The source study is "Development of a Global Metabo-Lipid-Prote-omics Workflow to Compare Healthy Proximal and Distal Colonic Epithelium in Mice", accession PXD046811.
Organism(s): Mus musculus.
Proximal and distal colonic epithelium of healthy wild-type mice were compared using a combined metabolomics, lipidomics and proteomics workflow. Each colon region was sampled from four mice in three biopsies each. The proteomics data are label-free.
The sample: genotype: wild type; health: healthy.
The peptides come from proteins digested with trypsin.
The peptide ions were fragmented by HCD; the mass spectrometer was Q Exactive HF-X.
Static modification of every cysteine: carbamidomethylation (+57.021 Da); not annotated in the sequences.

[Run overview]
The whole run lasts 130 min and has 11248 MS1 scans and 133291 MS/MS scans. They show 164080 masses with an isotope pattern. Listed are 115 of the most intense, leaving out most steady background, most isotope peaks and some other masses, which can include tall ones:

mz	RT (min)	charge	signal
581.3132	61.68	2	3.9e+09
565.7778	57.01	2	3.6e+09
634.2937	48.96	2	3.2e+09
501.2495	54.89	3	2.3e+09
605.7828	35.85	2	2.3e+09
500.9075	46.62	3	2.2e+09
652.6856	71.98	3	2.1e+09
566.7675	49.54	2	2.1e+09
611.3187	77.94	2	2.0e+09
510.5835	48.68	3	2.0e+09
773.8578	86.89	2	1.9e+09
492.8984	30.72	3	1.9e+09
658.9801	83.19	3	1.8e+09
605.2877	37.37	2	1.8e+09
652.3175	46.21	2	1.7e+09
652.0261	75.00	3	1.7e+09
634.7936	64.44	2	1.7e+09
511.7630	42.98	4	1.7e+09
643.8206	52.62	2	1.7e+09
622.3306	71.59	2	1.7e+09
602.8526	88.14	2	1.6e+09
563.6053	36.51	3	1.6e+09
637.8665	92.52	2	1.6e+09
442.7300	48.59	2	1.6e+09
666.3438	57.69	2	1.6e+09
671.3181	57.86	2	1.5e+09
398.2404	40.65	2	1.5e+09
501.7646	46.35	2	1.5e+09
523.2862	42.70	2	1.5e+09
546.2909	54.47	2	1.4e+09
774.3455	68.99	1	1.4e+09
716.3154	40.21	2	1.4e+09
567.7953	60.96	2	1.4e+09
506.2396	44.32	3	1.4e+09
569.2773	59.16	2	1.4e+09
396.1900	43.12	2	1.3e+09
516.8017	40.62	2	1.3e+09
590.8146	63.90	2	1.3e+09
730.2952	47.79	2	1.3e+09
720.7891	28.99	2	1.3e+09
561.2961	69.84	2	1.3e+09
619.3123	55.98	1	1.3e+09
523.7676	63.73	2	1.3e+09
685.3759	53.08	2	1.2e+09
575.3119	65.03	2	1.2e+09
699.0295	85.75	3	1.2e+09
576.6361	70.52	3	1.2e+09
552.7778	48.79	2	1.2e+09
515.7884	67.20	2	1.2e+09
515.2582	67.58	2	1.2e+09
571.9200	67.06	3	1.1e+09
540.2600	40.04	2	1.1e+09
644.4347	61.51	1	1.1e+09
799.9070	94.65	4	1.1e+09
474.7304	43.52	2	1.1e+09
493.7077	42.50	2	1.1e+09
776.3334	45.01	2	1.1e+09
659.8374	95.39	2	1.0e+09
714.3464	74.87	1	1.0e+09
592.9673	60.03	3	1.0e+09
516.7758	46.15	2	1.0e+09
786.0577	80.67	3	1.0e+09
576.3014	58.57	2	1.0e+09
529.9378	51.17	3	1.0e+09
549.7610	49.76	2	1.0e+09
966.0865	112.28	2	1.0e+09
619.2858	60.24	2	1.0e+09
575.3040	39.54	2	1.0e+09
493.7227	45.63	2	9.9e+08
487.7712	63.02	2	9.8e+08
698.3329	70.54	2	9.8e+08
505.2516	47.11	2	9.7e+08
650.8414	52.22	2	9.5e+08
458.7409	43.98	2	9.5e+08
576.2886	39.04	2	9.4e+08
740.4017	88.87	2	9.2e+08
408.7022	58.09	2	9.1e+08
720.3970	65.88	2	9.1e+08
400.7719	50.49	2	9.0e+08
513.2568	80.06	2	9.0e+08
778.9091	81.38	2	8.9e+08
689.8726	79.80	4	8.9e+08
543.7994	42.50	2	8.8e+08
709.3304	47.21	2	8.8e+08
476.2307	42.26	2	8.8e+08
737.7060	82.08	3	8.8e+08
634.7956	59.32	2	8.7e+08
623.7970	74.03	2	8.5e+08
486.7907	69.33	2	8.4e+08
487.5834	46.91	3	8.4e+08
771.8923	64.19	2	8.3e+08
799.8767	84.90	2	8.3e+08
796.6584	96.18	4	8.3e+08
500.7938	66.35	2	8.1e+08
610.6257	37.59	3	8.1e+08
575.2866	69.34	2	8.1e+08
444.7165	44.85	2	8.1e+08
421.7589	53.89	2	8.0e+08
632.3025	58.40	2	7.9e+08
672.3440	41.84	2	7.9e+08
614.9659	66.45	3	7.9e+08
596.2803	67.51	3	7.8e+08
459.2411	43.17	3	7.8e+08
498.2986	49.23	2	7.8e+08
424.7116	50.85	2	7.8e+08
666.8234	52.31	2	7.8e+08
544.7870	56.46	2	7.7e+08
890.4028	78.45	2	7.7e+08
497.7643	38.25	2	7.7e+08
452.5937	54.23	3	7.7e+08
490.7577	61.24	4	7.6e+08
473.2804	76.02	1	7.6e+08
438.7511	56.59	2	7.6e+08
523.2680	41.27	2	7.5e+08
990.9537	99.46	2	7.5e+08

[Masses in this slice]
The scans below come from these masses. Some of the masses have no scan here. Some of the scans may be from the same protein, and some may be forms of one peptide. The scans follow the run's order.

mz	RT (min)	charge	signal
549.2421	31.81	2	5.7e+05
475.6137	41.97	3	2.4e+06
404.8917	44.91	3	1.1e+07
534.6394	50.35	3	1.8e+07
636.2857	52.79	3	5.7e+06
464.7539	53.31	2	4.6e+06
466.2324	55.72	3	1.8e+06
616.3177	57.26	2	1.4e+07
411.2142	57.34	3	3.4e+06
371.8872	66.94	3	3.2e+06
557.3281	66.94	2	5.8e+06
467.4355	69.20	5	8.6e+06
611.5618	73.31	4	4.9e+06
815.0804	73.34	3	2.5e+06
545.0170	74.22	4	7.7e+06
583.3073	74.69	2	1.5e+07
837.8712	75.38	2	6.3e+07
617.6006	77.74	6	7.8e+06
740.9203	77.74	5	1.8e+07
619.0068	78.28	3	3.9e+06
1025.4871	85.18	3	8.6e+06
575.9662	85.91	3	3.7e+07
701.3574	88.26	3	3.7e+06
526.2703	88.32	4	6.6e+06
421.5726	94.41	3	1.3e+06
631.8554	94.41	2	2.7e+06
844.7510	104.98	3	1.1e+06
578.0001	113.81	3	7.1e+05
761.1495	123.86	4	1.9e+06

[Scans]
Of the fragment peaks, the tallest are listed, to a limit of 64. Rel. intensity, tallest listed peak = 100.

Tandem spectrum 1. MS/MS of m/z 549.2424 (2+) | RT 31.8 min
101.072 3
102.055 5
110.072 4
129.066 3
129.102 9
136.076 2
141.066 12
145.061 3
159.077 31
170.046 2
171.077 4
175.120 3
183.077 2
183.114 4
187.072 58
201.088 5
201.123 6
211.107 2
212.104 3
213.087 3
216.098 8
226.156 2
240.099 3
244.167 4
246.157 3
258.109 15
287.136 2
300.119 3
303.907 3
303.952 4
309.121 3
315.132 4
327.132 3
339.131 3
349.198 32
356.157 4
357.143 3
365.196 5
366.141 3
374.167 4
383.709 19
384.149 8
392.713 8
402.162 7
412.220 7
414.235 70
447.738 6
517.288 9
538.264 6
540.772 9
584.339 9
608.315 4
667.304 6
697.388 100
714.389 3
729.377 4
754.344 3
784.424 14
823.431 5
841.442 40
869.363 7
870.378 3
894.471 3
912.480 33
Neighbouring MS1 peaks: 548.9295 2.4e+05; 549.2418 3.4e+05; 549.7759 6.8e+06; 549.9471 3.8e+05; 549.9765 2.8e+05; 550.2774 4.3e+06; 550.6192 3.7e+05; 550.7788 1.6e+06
ID: EVDSEYEAR
Est. probability: 90%
Peak assignments: 102.06 a1 | 136.08 immonium Y | 175.12 y1 | 201.12 a2 | 211.11 b2-H2O | 246.16 y2 | 538.26 y4 | 667.30 y5 | 754.34 y6 | 869.36 y7

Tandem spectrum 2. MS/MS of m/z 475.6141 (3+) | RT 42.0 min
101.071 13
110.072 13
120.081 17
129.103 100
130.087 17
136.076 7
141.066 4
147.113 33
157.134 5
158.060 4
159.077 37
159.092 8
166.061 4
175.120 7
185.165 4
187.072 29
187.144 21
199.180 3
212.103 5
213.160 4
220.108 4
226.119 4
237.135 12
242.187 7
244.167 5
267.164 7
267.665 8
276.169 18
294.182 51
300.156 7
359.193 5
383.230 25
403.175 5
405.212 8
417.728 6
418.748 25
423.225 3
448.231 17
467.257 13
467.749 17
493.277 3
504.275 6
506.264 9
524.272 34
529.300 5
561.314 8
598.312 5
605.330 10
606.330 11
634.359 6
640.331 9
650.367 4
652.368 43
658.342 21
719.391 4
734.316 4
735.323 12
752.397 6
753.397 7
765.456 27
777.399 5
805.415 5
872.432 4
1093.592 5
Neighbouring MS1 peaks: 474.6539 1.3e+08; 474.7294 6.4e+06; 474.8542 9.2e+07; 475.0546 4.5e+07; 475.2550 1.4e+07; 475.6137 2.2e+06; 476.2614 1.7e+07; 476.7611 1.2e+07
ID: KVLIVYAHQEPK
Est. probability: 55%
Alternative assignments: another sequence or form, 45%
Peak assignments: 101.07 immonium Q | 110.07 immonium H | 129.10 y1-H2O | 130.09 y1-NH3 | 136.08 immonium Y | 147.11 y1 | 244.17 y2 | 872.43 y7
Likely co-fragmented peptide: DALKTEFK, 2+, precursor 476.26. Ions: 187.07 b2 | 294.18 y2 | 300.16 b3 | 423.23 y3 | 524.27 y4 | 529.30 b5 | 652.37 y5 | 658.34 b6 | 765.46 y6 | 805.42 b7

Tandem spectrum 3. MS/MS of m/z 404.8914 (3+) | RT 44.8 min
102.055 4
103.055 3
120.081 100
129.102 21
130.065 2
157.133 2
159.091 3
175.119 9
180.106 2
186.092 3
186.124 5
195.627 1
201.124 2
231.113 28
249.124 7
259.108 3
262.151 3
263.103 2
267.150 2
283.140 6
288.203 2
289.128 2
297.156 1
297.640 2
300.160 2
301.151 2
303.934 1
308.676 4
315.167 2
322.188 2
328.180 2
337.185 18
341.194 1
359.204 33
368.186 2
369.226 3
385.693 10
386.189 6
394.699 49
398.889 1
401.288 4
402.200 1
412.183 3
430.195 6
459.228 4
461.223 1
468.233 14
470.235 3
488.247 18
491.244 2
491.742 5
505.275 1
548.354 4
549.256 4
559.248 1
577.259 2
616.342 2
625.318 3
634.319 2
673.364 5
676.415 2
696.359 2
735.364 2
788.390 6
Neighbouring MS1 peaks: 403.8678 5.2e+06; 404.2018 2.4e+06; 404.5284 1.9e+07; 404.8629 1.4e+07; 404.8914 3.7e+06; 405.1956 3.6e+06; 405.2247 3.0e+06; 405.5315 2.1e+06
ID: QRHDGAFLIR
Est. probability: 99%
Peak assignments: 120.08 immonium F | 175.12 y1 | 288.20 y2 | 289.13 b5-NH3^2 | 297.64 b5^2 | 398.89 parent-H2O^3 | 401.29 y3 | 548.35 y4 | 676.42 y6

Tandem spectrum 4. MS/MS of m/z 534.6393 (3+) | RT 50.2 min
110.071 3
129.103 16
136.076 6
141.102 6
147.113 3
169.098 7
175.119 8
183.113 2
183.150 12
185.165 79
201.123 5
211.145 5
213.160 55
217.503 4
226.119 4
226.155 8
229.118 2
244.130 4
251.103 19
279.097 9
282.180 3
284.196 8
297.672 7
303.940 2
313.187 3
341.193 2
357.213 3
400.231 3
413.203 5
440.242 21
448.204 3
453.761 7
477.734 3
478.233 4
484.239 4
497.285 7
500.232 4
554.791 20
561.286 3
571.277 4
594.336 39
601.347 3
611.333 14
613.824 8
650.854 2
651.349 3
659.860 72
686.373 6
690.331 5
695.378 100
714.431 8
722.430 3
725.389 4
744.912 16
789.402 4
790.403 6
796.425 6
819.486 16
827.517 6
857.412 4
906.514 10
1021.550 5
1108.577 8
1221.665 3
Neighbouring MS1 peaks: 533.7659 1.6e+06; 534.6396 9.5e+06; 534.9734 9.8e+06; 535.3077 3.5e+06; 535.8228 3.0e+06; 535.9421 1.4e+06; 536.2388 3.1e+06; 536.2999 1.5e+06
ID: IVAPISDSPKPPPQR
Est. probability: 99%
Peak assignments: 141.10 internal AP-CO | 169.10 internal AP | 175.12 y1 | 183.11 internal IS-H2O | 183.15 internal PI-CO | 185.17 a2 | 201.12 internal IS | 211.15 internal PI | 213.16 b2 | 226.12 internal PQ | 226.16 internal PK | 282.18 internal API | 284.20 b3 | 297.67 y5^2 | 313.19 internal SPK | 400.23 y3 | 413.20 internal PISD | 440.24 y12^3 | 453.76 y8^2 | 497.29 y4 | 500.23 internal PISDS | 554.79 y10^2 | 594.34 y5 | 611.33 y11^2 | 650.85 y12-H2O^2 | 651.35 y12-NH3^2 | 659.86 y12^2 | 686.37 y13-H2O^2 | 695.38 y13^2 | 722.43 y6 | 744.91 y14^2 | 819.49 y7 | 906.51 y8 | 1021.55 y9 | 1108.58 y10 | 1221.67 y11

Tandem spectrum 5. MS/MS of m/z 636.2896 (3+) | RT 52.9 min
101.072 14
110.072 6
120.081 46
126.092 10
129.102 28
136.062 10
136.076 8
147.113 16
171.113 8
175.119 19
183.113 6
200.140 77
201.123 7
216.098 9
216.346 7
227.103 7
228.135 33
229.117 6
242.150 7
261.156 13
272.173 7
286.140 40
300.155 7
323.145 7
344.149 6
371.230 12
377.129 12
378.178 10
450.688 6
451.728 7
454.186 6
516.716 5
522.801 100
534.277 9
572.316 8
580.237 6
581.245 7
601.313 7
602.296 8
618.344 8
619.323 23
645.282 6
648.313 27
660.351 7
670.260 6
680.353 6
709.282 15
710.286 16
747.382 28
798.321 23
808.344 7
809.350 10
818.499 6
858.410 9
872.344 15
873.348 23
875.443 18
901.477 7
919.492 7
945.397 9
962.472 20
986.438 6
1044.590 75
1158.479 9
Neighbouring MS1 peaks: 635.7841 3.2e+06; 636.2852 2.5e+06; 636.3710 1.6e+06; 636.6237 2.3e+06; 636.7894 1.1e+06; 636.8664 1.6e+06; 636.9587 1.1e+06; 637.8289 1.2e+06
ID: GQHMSEQFSQVNCLNK
Est. probability: 99%
Peak assignments: 101.07 immonium Q | 110.07 immonium H | 120.08 immonium F | 129.10 y1-H2O | 147.11 y1 | 261.16 y2 | 323.15 b3 | 454.19 b4 | 516.72 b9^2 | 534.28 y4 | 648.31 y5 | 670.26 b6 | 747.38 y6 | 798.32 b7 | 858.41 y7-NH3 | 875.44 y7 | 945.40 b8 | 962.47 y8
Likely co-fragmented peptide: LGDLYEEEM[+15.9949]R, 2+, precursor 635.78. Ions: 171.11 b2 | 175.12 y1 | 286.14 b3 | 580.24 y4 | 709.28 y5 | 872.34 y6

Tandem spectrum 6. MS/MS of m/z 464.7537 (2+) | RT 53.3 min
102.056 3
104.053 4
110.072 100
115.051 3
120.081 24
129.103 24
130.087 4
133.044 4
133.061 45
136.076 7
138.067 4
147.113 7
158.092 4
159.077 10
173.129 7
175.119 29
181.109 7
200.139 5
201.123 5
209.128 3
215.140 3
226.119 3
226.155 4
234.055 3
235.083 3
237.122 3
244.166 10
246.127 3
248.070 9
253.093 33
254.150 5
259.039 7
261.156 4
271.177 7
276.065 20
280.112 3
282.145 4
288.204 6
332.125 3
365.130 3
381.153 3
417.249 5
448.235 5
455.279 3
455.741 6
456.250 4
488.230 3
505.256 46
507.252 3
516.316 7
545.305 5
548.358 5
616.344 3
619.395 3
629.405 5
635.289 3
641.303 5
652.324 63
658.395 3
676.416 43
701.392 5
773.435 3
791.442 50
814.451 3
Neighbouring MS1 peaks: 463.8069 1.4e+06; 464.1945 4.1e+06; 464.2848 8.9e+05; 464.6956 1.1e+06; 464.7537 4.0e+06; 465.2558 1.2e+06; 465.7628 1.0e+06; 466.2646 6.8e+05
Against scan 3, this peptide measures about 284.16 Da lighter. Shared peaks include that scan's y1, y2, y4 and y6.
ID: HDGAFLIR
Est. probability: 99%
Peak assignments: 110.07 immonium H | 120.08 immonium F | 158.09 y1-NH3 | 175.12 y1 | 235.08 b2-H2O | 253.09 b2 | 271.18 y2-NH3 | 288.20 y2 | 381.15 b4 | 548.36 y4 | 619.40 y5 | 641.30 b6 | 676.42 y6 | 773.44 y7-H2O | 791.44 y7

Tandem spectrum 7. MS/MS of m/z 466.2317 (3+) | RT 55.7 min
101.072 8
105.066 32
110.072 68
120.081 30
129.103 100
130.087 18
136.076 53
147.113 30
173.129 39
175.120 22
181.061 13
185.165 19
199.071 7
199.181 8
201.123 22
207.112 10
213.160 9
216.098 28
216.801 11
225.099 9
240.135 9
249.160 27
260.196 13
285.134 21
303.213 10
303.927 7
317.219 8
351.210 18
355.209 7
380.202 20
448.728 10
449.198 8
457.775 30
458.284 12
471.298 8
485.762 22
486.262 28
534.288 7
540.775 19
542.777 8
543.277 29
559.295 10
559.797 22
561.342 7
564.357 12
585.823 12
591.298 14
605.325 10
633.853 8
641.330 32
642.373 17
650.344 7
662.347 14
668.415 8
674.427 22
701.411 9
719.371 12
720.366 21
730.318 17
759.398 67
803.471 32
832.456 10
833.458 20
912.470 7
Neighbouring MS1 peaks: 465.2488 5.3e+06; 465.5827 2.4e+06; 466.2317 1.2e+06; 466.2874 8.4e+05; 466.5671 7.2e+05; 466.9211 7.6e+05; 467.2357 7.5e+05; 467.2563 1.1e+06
ID: SQTPSHPGWLMR
Est. probability: 99%
Peak assignments: 101.07 immonium Q | 110.07 immonium H | 175.12 y1 | 199.07 b2-NH3 | 216.10 b2 | 380.20 y6^2 | 448.73 y7^2 | 540.78 y9^2 | 591.30 y10^2 | 605.33 y4 | 662.35 y5 | 759.40 y6
Likely co-fragmented peptide: KEIMLGLK, 2+, precursor 466.29. Ions: 147.11 y1 | 260.20 y2 | 317.22 y3 | 561.34 y5 | 674.43 y6 | 803.47 y7

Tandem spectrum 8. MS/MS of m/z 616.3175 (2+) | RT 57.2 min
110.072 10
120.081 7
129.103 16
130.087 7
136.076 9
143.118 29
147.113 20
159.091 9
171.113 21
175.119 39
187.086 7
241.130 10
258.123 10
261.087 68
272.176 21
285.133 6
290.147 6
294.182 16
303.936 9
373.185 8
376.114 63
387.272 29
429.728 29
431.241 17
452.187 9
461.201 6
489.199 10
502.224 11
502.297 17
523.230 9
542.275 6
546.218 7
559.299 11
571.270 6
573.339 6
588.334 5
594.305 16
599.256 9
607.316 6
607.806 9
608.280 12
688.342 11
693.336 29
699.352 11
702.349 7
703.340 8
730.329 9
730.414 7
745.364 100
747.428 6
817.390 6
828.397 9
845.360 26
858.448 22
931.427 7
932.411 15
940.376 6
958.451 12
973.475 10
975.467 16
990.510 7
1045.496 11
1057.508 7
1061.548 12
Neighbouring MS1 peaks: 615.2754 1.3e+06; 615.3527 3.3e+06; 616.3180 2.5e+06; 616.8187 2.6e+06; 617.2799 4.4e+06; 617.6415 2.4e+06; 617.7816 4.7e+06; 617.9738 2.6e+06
ID: TREDLDDLVR
Est. probability: 99%
Peak assignments: 175.12 y1 | 241.13 b2-NH3 | 387.27 y3 | 502.22 b4 | 502.30 y4 | 607.32 parent-H2O^2 | 607.81 parent-NH3^2 | 730.33 b6 | 730.41 y6 | 828.40 y7-NH3 | 845.36 b7 | 958.45 b8 | 1057.51 b9

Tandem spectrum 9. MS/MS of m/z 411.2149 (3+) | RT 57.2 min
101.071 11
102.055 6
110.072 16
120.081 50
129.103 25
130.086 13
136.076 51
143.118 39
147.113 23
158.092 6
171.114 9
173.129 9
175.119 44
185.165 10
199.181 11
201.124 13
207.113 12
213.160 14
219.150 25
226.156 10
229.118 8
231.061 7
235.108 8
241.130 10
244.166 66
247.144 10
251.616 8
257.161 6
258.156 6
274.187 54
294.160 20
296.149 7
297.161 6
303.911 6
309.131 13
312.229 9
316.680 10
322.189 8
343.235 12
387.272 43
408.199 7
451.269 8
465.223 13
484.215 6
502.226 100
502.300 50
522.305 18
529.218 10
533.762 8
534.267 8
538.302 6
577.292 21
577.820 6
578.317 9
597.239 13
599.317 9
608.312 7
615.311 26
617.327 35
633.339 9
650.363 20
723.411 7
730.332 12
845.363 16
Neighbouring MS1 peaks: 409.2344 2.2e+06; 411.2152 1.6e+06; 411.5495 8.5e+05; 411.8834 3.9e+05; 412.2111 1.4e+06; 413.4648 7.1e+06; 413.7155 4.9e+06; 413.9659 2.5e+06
Same neutral mass as scan 8, at another charge and at about the same time. Recurring here: scan 8's b4, b6, b7, y1, y3 and y4.
ID: TREDLDDLVR
Est. probability: 99%
Peak assignments: 102.06 immonium E | 158.09 y1-NH3 | 175.12 y1 | 241.13 b2-NH3 | 251.62 b4^2 | 257.16 y2-NH3 | 258.16 b2 | 274.19 y2 | 387.27 y3 | 484.22 b4-H2O | 502.23 b4 | 502.30 y4 | 599.32 y5-H2O | 615.31 b5 | 617.33 y5 | 730.33 b6 | 845.36 b7

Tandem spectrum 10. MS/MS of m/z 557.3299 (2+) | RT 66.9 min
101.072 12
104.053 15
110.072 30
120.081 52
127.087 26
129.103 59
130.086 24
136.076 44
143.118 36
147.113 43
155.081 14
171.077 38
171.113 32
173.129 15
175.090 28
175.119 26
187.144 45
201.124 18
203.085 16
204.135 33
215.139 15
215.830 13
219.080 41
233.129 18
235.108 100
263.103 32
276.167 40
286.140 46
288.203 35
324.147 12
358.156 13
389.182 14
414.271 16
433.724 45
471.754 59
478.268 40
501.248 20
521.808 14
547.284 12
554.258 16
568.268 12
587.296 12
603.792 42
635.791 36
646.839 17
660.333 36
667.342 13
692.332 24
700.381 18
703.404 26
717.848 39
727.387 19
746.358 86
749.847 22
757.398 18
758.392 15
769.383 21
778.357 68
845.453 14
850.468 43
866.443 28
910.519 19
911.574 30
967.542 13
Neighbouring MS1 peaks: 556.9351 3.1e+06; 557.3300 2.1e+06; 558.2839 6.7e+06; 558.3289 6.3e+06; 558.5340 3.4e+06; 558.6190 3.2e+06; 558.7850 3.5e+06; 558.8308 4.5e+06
ID: AMLDRIPLGK
Est. probability: 90%
Peak assignments: 104.05 immonium M | 129.10 y1-H2O | 130.09 y1-NH3 | 147.11 y1 | 175.09 a2 | 203.09 b2 | 204.14 y2 | 414.27 y4 | 521.81 y9^2 | 587.30 b5 | 700.38 b6 | 910.52 b8 | 911.57 y8 | 967.54 b9

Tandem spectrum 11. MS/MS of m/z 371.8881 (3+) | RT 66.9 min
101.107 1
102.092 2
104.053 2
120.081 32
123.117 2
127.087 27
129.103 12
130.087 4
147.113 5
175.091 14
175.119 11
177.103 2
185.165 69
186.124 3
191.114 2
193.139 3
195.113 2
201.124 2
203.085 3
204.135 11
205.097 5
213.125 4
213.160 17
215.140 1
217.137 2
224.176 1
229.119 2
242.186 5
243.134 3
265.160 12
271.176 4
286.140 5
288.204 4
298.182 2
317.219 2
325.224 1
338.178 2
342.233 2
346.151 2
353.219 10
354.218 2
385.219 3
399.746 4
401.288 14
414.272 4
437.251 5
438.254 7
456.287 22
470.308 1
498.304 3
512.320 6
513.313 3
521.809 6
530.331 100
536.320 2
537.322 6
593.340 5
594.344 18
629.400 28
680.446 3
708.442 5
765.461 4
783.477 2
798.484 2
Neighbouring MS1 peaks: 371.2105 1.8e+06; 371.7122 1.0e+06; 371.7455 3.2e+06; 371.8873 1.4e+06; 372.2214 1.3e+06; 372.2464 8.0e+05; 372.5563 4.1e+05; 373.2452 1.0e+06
Same neutral mass as scan 10, in a different charge state and at about the same time. Recurring here: that scan's b2, y1, y2, y4 and y9^2.
ID: AMLDRIPLGK
Est. probability: 90%
Peak assignments: 101.11 immonium K | 104.05 immonium M | 129.10 y1-H2O | 130.09 y1-NH3 | 147.11 y1 | 175.09 a2 | 186.12 y2-H2O | 203.09 b2 | 204.14 y2 | 317.22 y3 | 342.23 y6^2 | 399.75 y7^2 | 414.27 y4 | 456.29 y8^2 | 521.81 y9^2 | 798.48 y7

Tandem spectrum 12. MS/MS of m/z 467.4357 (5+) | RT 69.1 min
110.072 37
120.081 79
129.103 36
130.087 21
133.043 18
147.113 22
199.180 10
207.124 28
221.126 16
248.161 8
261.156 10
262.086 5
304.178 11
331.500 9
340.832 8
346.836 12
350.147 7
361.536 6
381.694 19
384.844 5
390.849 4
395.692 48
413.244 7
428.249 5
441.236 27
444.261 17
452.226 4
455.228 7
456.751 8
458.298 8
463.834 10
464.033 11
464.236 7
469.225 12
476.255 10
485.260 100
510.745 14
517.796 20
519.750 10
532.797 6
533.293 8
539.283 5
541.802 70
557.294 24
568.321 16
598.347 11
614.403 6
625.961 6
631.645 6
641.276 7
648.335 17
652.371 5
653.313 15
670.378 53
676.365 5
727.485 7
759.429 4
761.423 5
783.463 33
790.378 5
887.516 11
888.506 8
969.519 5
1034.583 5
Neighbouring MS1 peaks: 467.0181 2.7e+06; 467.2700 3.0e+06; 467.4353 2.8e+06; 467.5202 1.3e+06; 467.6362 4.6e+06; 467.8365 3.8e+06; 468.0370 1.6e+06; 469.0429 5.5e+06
ID: RFHPDHFTCTFCLRPLTK
Est. probability: 99%
Peak assignments: 110.07 immonium H | 120.08 immonium F | 129.10 y1-H2O | 130.09 y1-NH3 | 133.04 immonium C(cam) | 147.11 y1 | 248.16 y2 | 262.09 internal TC | 304.18 b2 | 346.84 b8^3 | 350.15 internal HPD | 395.69 b6^2 | 413.24 a3 | 441.24 b3 | 444.26 y7^2 | 458.30 y4 | 463.83 parent-H2O^5 | 464.03 parent-NH3^5 | 464.24 parent-NH3^5 isotope | 469.23 b7^2 | 510.75 b8-H2O^2 | 517.80 y8^2 | 519.75 b8^2 | 568.32 y9^2 | 614.40 y5 | 625.96 b14^3 | 631.65 y15^3 | 648.34 y10^2 | 653.31 b5 | 727.49 y6 | 790.38 b6 | 887.52 y7 | 1034.58 y8
Likely co-fragmented peptide: KGLEELLIGGSHLKENK, 4+, precursor 467.02. Ions: 261.16 y2 | 428.25 b4 | 557.29 b5 | 670.38 b6 | 783.46 b7 | 969.52 y9

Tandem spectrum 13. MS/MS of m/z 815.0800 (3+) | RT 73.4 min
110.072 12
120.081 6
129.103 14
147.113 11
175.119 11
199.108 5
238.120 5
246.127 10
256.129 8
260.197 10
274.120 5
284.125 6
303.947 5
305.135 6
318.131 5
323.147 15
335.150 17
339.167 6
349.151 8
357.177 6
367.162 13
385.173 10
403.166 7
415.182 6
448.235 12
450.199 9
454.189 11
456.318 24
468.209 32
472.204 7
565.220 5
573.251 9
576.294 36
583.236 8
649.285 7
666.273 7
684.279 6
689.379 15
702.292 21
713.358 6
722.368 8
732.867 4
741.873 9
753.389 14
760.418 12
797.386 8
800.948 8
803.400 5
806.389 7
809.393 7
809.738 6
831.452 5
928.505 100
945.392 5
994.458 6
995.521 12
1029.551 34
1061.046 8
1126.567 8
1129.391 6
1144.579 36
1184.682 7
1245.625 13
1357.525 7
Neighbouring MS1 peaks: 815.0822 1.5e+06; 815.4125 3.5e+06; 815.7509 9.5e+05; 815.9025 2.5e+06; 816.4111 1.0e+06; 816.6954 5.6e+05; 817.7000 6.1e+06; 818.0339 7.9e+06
Compared with scan 5, this peptide measures about 536.37 Da heavier. The peaks in common include scan 5's b3, b4, b8 and y1. Shifted by that mass: scan 5's y5 to 1184.68 (y10 here).
ID: GQHMSEQFSQVNCLNKVPVLK
Est. probability: 90%
Peak assignments: 110.07 immonium H | 120.08 immonium F | 129.10 y1-H2O | 147.11 y1 | 260.20 y2 | 305.14 b3-H2O | 323.15 b3 | 454.19 b4 | 456.32 y4 | 753.39 y19^3 | 945.39 b8 | 994.46 b17^2 | 995.52 y17^2 | 1061.05 y18^2 | 1184.68 y10

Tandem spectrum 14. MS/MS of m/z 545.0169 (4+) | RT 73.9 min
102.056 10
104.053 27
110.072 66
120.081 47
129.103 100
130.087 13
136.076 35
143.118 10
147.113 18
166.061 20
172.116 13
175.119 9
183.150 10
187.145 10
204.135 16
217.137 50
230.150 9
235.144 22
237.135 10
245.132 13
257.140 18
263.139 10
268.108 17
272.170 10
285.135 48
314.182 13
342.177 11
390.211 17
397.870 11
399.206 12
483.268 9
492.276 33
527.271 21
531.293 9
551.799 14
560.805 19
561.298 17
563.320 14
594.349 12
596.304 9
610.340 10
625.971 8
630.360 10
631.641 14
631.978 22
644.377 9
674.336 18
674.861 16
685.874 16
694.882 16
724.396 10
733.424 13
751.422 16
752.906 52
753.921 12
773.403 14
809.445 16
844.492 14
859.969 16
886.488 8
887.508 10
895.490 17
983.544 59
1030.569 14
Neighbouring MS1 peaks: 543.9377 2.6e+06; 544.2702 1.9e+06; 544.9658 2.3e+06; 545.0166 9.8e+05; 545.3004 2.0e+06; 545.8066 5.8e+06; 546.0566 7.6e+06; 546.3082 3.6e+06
Against scan 12, this peptide measures about 156.10 Da lighter. The peaks in common include scan 12's y1, y7 and y15^3. Moved by the same mass: scan 12's b3 to 285.14 (b2 here).
ID: FHPDHFTCTFCLRPLTK
Est. probability: 60%
Alternative assignments: another sequence or form, 40%
Peak assignments: 110.07 immonium H | 120.08 immonium F | 129.10 y1-H2O | 130.09 y1-NH3 | 147.11 y1 | 230.15 y2-H2O | 257.14 a2 | 285.14 b2 | 631.64 y15^3 | 631.98 y15^3 isotope | 887.51 y7
Likely co-fragmented peptide: KYVATLGVEVHPLVFHTNR, 4+, precursor 545.81. Ions: 175.12 y1 | 390.21 y3 | 527.27 y4 | 563.32 b5 | 674.34 y5 | 733.42 b7 | 773.40 y6 | 886.49 y7 | 983.54 y8

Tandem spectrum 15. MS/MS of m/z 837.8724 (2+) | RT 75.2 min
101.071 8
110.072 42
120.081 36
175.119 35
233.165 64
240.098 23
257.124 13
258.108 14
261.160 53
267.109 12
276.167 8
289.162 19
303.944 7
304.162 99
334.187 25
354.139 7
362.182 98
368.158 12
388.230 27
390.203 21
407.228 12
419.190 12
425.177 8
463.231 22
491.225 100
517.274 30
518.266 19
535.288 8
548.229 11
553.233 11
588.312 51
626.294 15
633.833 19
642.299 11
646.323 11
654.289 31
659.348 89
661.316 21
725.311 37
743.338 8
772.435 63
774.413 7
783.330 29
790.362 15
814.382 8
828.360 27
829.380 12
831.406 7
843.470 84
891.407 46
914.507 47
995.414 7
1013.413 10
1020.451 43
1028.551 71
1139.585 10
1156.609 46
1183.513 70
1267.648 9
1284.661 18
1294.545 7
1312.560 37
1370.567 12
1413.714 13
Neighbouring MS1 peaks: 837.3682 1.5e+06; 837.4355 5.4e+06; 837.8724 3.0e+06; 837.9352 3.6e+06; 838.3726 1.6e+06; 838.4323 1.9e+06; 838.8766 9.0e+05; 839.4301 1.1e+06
ID: IELQACNQDSPDER
Est. probability: 35%
Alternative assignments: another sequence or form, 65%
Peak assignments: 101.07 immonium Q | 175.12 y1 | 304.16 y2 | 419.19 y3 | 828.36 y7-H2O | 829.38 b7
Likely co-fragmented peptide: FLEQQNAALAAEVNR, 2+, precursor 837.43. Ions: 261.16 b2 | 289.16 y2 | 388.23 y3 | 390.20 b3 | 517.27 y4 | 588.31 y5 | 646.32 b5 | 659.35 y6 | 772.44 y7 | 843.47 y8 | 914.51 y9 | 1028.55 y10 | 1156.61 y11 | 1284.66 y12 | 1413.71 y13

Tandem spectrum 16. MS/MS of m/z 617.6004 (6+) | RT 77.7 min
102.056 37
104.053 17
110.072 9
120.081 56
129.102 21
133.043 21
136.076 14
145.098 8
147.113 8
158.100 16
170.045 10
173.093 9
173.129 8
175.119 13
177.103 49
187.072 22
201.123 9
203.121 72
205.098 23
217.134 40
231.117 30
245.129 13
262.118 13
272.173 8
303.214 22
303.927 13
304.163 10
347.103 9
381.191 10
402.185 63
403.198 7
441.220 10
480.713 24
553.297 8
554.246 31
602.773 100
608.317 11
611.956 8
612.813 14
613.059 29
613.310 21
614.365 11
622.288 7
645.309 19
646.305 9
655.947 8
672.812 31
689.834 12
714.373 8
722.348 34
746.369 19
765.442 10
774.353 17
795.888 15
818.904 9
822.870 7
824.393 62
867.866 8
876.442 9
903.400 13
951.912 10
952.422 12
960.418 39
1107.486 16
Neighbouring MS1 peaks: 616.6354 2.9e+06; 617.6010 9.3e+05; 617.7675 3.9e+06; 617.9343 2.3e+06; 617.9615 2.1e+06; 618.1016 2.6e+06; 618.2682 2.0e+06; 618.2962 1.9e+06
ID: MVTALGTHWHPEHFCCVSCGEPFGEEGFHER
Est. probability: 90%
Peak assignments: 102.06 immonium E | 104.05 immonium M | 110.07 immonium H | 120.08 immonium F | 133.04 immonium C(cam) | 145.10 internal TA-CO | 173.09 internal TA | 173.13 internal VT-CO | 175.12 y1 | 177.10 internal FG-CO | 187.07 internal GE | 201.12 internal VT | 203.12 a2 | 205.10 internal FG | 217.13 internal PF-CO | 231.12 b2 | 245.13 internal PF | 304.16 y2 | 347.10 internal CGE | 402.19 y10^3 | 403.20 b4 | 441.22 y3 | 480.71 y8^2 | 554.25 y9^2 | 602.77 y10^2 | 645.31 y5 | 774.35 y6 | 903.40 y7 | 960.42 y8 | 1107.49 y9

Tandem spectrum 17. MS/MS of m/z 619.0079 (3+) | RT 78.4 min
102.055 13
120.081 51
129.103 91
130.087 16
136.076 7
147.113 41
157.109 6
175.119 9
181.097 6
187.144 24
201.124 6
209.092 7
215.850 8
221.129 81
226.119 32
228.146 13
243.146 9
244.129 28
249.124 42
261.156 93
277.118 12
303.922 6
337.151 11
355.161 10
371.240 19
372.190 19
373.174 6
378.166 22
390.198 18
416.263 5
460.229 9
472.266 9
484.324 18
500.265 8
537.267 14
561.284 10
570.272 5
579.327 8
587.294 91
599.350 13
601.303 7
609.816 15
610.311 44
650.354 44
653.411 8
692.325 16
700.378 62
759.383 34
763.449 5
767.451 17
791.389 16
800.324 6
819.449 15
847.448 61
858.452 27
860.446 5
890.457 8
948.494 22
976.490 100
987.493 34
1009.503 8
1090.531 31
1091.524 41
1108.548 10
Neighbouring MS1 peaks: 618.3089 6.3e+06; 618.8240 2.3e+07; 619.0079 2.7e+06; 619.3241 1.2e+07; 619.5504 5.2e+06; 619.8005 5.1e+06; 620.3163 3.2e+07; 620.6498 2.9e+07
ID: IRVNAVNPTVVMTPMGR
Est. probability: 90%
Peak assignments: 157.11 y1-H2O | 175.12 y1 | 460.23 y4 | 561.28 y5 | 653.41 b6 | 692.33 y6 | 767.45 b7 | 791.39 y7 | 890.46 y8
Likely co-fragmented peptide: RAPFDLFENK, 2+, precursor 618.82. Ions: 147.11 y1 | 228.15 b2 | 261.16 y2 | 390.20 y3 | 472.27 b4 | 537.27 y4 | 587.29 b5 | 650.35 y5 | 700.38 b6 | 847.45 b7 | 976.49 b8 | 1009.50 y8 | 1090.53 b9

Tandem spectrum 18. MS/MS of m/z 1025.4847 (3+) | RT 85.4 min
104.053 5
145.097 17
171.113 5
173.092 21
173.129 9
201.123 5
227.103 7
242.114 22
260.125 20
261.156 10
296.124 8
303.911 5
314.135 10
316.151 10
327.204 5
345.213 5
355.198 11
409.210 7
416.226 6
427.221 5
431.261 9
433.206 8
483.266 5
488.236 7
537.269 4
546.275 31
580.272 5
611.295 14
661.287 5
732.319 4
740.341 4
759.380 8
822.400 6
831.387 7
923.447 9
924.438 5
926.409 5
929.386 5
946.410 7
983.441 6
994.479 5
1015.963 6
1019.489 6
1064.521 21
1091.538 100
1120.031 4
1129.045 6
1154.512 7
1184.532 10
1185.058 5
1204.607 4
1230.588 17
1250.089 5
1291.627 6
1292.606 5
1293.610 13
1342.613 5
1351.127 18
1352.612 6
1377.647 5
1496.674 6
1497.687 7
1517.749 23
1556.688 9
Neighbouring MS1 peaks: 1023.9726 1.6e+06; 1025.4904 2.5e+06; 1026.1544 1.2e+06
ID: unassigned
Several fragments fit a peptide of similar m/z: TASIDSNQEPYAHAAPESIPATFEDAVNK, 3+, precursor 1025.15. Ions: 173.09 b2 | 260.13 b3 | 261.16 y2 | 431.26 y4 | 488.24 b5 | 822.40 y7 | 923.45 y8 | 946.41 b9 | 994.48 y9 | 1091.54 y10 | 1517.75 y14 | 1556.69 b15

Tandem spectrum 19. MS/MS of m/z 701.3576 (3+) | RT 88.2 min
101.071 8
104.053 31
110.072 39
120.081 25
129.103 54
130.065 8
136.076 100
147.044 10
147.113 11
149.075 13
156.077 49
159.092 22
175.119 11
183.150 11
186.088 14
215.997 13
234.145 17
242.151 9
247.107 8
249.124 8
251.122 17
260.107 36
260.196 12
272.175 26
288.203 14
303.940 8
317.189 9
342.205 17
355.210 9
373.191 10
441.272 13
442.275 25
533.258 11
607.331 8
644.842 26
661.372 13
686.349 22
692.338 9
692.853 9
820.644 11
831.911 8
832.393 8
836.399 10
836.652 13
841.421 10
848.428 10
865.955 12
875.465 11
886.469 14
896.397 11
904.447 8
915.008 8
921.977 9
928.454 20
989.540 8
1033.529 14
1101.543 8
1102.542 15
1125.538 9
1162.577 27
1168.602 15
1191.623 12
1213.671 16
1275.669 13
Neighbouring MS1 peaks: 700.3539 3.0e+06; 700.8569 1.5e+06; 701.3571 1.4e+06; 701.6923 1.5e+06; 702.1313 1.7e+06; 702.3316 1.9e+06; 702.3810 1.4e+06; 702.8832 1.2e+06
ID: MQIMTHFPGAISDKIYIH
Est. probability: 90%
Peak assignments: 101.07 immonium Q | 104.05 immonium M | 110.07 immonium H | 120.08 immonium F | 136.08 immonium Y | 156.08 y1 | 242.15 internal GAI | 260.11 b2 | 373.19 b3 | 607.33 y11^2 | 875.47 y7 | 921.98 y16^2 | 1213.67 y11

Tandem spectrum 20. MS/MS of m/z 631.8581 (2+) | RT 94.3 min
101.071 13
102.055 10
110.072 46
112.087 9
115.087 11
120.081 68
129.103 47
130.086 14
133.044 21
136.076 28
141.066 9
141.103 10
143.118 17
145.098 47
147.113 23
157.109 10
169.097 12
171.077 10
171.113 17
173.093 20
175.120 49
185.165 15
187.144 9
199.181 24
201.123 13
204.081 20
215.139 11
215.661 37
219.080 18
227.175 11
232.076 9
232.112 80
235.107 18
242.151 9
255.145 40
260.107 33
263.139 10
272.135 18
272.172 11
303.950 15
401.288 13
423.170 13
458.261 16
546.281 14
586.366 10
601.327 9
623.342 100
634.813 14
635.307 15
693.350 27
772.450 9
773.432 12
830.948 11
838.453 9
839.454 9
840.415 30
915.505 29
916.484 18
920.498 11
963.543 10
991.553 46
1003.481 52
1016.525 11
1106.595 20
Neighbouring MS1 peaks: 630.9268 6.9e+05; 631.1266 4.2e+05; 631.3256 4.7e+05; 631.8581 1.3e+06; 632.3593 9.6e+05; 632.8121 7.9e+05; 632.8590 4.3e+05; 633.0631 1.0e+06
ID: RDFLQLFAPR
Est. probability: 99%
Peak assignments: 101.07 immonium Q | 112.09 immonium R-NH3 | 120.08 immonium F | 157.11 y1-H2O | 175.12 y1 | 255.15 y2-NH3 | 272.14 b2 | 272.17 y2 | 623.34 parent-NH3^2 | 773.43 b6 | 920.50 b7 | 1106.60 y9
Likely co-fragmented peptide: CVYFFWQGR, 2+, precursor 631.79. Ions: 260.11 b2 | 423.17 b3 | 546.28 y4 | 693.35 y5 | 840.42 y6 | 1003.48 y7

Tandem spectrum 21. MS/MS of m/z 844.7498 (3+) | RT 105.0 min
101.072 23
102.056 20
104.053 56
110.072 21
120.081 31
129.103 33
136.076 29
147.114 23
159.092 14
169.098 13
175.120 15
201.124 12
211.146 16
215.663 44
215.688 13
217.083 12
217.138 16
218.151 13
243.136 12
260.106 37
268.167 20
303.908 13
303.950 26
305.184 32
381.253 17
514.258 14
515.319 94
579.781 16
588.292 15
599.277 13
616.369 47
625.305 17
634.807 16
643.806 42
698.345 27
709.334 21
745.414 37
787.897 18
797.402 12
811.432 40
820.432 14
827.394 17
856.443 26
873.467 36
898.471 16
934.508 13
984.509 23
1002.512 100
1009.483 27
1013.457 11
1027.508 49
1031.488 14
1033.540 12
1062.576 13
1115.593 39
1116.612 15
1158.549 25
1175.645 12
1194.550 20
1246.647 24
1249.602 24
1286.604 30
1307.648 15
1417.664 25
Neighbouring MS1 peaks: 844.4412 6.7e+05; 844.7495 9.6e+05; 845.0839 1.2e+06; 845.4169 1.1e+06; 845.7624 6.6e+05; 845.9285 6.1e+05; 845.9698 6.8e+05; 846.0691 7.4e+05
ID: SSISHSVLSEMQMIEQETPLSAK
Est. probability: 99%
Peak assignments: 101.07 immonium Q | 102.06 immonium E | 104.05 immonium M | 110.07 immonium H | 129.10 y1-H2O | 147.11 y1 | 201.12 y2-NH3 | 211.15 internal PL | 217.08 internal SE | 218.15 y2 | 243.14 internal IE | 260.11 internal MQ | 305.18 y3 | 514.26 b10^2 | 515.32 y5 | 579.78 b11^2 | 599.28 b6 | 616.37 y6 | 634.81 b12-H2O^2 | 643.81 b12^2 | 698.35 b7 | 709.33 b13^2 | 745.41 y7 | 811.43 b8 | 856.44 y8-NH3 | 873.47 y8 | 898.47 b9 | 984.51 y9-H2O | 1002.51 y9 | 1009.48 b18^2 | 1027.51 b10 | 1115.59 y10 | 1158.55 b11 | 1246.65 y11 | 1286.60 b12 | 1417.66 b13

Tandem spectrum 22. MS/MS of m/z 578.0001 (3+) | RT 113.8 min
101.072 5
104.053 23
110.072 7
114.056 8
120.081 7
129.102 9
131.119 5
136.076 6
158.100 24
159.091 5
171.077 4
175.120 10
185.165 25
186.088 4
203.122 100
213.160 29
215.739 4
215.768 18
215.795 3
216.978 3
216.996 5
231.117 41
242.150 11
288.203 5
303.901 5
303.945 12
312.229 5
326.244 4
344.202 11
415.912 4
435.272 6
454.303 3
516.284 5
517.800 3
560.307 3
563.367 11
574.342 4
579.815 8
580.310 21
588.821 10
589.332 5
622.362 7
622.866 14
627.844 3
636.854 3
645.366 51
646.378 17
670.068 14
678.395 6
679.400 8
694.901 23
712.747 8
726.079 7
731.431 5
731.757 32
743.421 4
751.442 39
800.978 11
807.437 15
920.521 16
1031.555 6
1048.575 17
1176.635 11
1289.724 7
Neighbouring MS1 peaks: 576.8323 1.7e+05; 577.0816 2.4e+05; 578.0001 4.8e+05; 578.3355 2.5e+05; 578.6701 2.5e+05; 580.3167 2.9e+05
ID: MVLVLQQLEDKFLR
Est. probability: 99%
Peak assignments: 101.07 immonium Q | 104.05 immonium M | 120.08 immonium F | 175.12 y1 | 185.17 internal VL-CO | 203.12 a2 | 213.16 internal VL | 231.12 b2 | 242.15 internal LQ | 288.20 y2 | 312.23 internal VLV | 326.24 internal LVL | 344.20 b3 | 435.27 y3 | 454.30 internal LVLQ | 516.28 y8-NH3^2 | 563.37 y4 | 579.82 y9-H2O^2 | 580.31 y9-NH3^2 | 588.82 y9^2 | 636.85 y10-NH3^2 | 645.37 y10^2 | 678.40 y5 | 694.90 y11^2 | 751.44 y12^2 | 800.98 y13^2 | 807.44 y6 | 920.52 y7 | 1031.56 y8-NH3 | 1048.58 y8 | 1176.64 y9 | 1289.72 y10

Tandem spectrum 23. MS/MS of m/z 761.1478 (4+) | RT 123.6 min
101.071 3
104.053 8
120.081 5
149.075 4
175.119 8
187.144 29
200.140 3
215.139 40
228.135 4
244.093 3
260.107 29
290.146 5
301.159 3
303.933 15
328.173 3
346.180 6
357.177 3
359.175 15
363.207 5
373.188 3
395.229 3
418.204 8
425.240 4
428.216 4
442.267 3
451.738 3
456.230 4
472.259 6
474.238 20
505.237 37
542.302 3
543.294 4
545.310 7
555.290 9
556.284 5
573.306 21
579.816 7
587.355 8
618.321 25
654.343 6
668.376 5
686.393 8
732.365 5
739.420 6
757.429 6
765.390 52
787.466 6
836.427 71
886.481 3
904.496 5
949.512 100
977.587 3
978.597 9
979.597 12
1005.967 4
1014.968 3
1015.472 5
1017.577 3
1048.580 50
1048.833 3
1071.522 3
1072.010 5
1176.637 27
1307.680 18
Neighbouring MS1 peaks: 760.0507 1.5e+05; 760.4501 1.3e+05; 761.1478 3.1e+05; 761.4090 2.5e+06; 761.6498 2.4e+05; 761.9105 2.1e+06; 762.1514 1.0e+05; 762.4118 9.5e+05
ID: ERVEAFLGAELCQEAHSTILSILGQAAK
Est. probability: 60%
Alternative assignments: another sequence or form, 40%
Peak assignments: 101.07 immonium Q | 120.08 immonium F | 200.14 y2-H2O | 442.27 y9-NH3^2 | 451.74 b8^2 | 587.36 y6 | 732.37 b6 | 787.47 y8 | 1005.97 b18-H2O^2 | 1014.97 b18^2 | 1015.47 b18^2 isotope | 1071.52 b19^2
Likely co-fragmented peptide: TLMQVLAFLSQDR, 2+, precursor 761.41. Ions: 175.12 y1 | 215.14 b2 | 290.15 y2 | 346.18 b3 | 418.20 y3 | 474.24 b4 | 505.24 y4 | 573.31 b5 | 618.32 y5 | 686.39 b6 | 757.43 b7 | 765.39 y6 | 836.43 y7 | 904.50 b8 | 949.51 y8 | 1017.58 b9 | 1048.58 y9 | 1176.64 y10 | 1307.68 y11

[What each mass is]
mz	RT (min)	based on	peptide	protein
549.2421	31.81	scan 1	EVDSEYEAR	Arfgap2
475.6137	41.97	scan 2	KVLIVYAHQEPK (uncertain)	Nqo2, if the peptide is right
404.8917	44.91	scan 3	QRHDGAFLIR	Grb2
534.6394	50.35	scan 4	IVAPISDSPKPPPQR	Pgls
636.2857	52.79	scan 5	GQHMSEQFSQVNCLNK	Gstt2
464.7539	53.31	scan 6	HDGAFLIR	Grb2
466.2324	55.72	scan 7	SQTPSHPGWLMR	Insr
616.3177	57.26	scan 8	TREDLDDLVR	Dcxr
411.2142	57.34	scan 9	TREDLDDLVR	Dcxr
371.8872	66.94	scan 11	AMLDRIPLGK	Dcxr
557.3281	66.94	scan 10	AMLDRIPLGK	Dcxr
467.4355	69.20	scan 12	RFHPDHFTCTFCLRPLTK	Tgfb1i1
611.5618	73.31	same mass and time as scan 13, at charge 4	GQHMSEQFSQVNCLNKVPVLK	Gstt2
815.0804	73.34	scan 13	GQHMSEQFSQVNCLNKVPVLK	Gstt2
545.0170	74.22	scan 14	FHPDHFTCTFCLRPLTK (uncertain)	Tgfb1i1, if the peptide is right
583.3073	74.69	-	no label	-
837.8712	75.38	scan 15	IELQACNQDSPDER (only a guess)	Insr, if the peptide is right
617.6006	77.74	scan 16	MVTALGTHWHPEHFCCVSCGEPFGEEGFHER	Tgfb1i1
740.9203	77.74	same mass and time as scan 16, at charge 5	MVTALGTHWHPEHFCCVSCGEPFGEEGFHER	Tgfb1i1
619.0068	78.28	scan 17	IRVNAVNPTVVMTPMGR	Dcxr
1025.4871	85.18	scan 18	no label	-
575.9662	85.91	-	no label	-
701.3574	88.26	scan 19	MQIMTHFPGAISDKIYIH	Bdh1
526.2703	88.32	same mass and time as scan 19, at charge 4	MQIMTHFPGAISDKIYIH	Bdh1
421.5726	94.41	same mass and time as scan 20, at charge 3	RDFLQLFAPR	Tgfb1i1
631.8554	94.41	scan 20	RDFLQLFAPR	Tgfb1i1
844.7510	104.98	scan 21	SSISHSVLSEMQMIEQETPLSAK	Arfgap2
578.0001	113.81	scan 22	MVLVLQQLEDKFLR	Gstt2
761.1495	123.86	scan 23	ERVEAFLGAELCQEAHSTILSILGQAAK (uncertain)	Gstt2, if the peptide is right

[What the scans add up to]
- Scans 1 and 21: 2 peptides of ADP-ribosylation factor GTPase-activating protein 2 (Arfgap2, Q99K28). These scans cover residues 313-335 and 439-447 of its 520 residues.
- Scans 3 and 6: 2 peptides of Growth factor receptor-bound protein 2 (Grb2, Q60631). These scans cover residues 77-86 of its 217 residues.
- Scans 5, 13 and 22: 3 peptides of Glutathione S-transferase theta-2 (Gstt2, Q61133). These scans cover residues 38-58 and 139-152 of its 244 residues. Scan 23 may belong here too.
- Scans 8, 9, 10, 11 and 17: 3 peptides of L-xylulose reductase (Dcxr, Q91X52). These scans cover residues 40-49, 172-188 and 199-208 of its 244 residues.
- Scans 12, 16 and 20: 3 peptides of Transforming growth factor beta-1-induced transcript 1 protein (Tgfb1i1, Q62219). These scans cover residues 298-328, 336-345 and 423-440 of its 461 residues. Scan 14 may belong here too.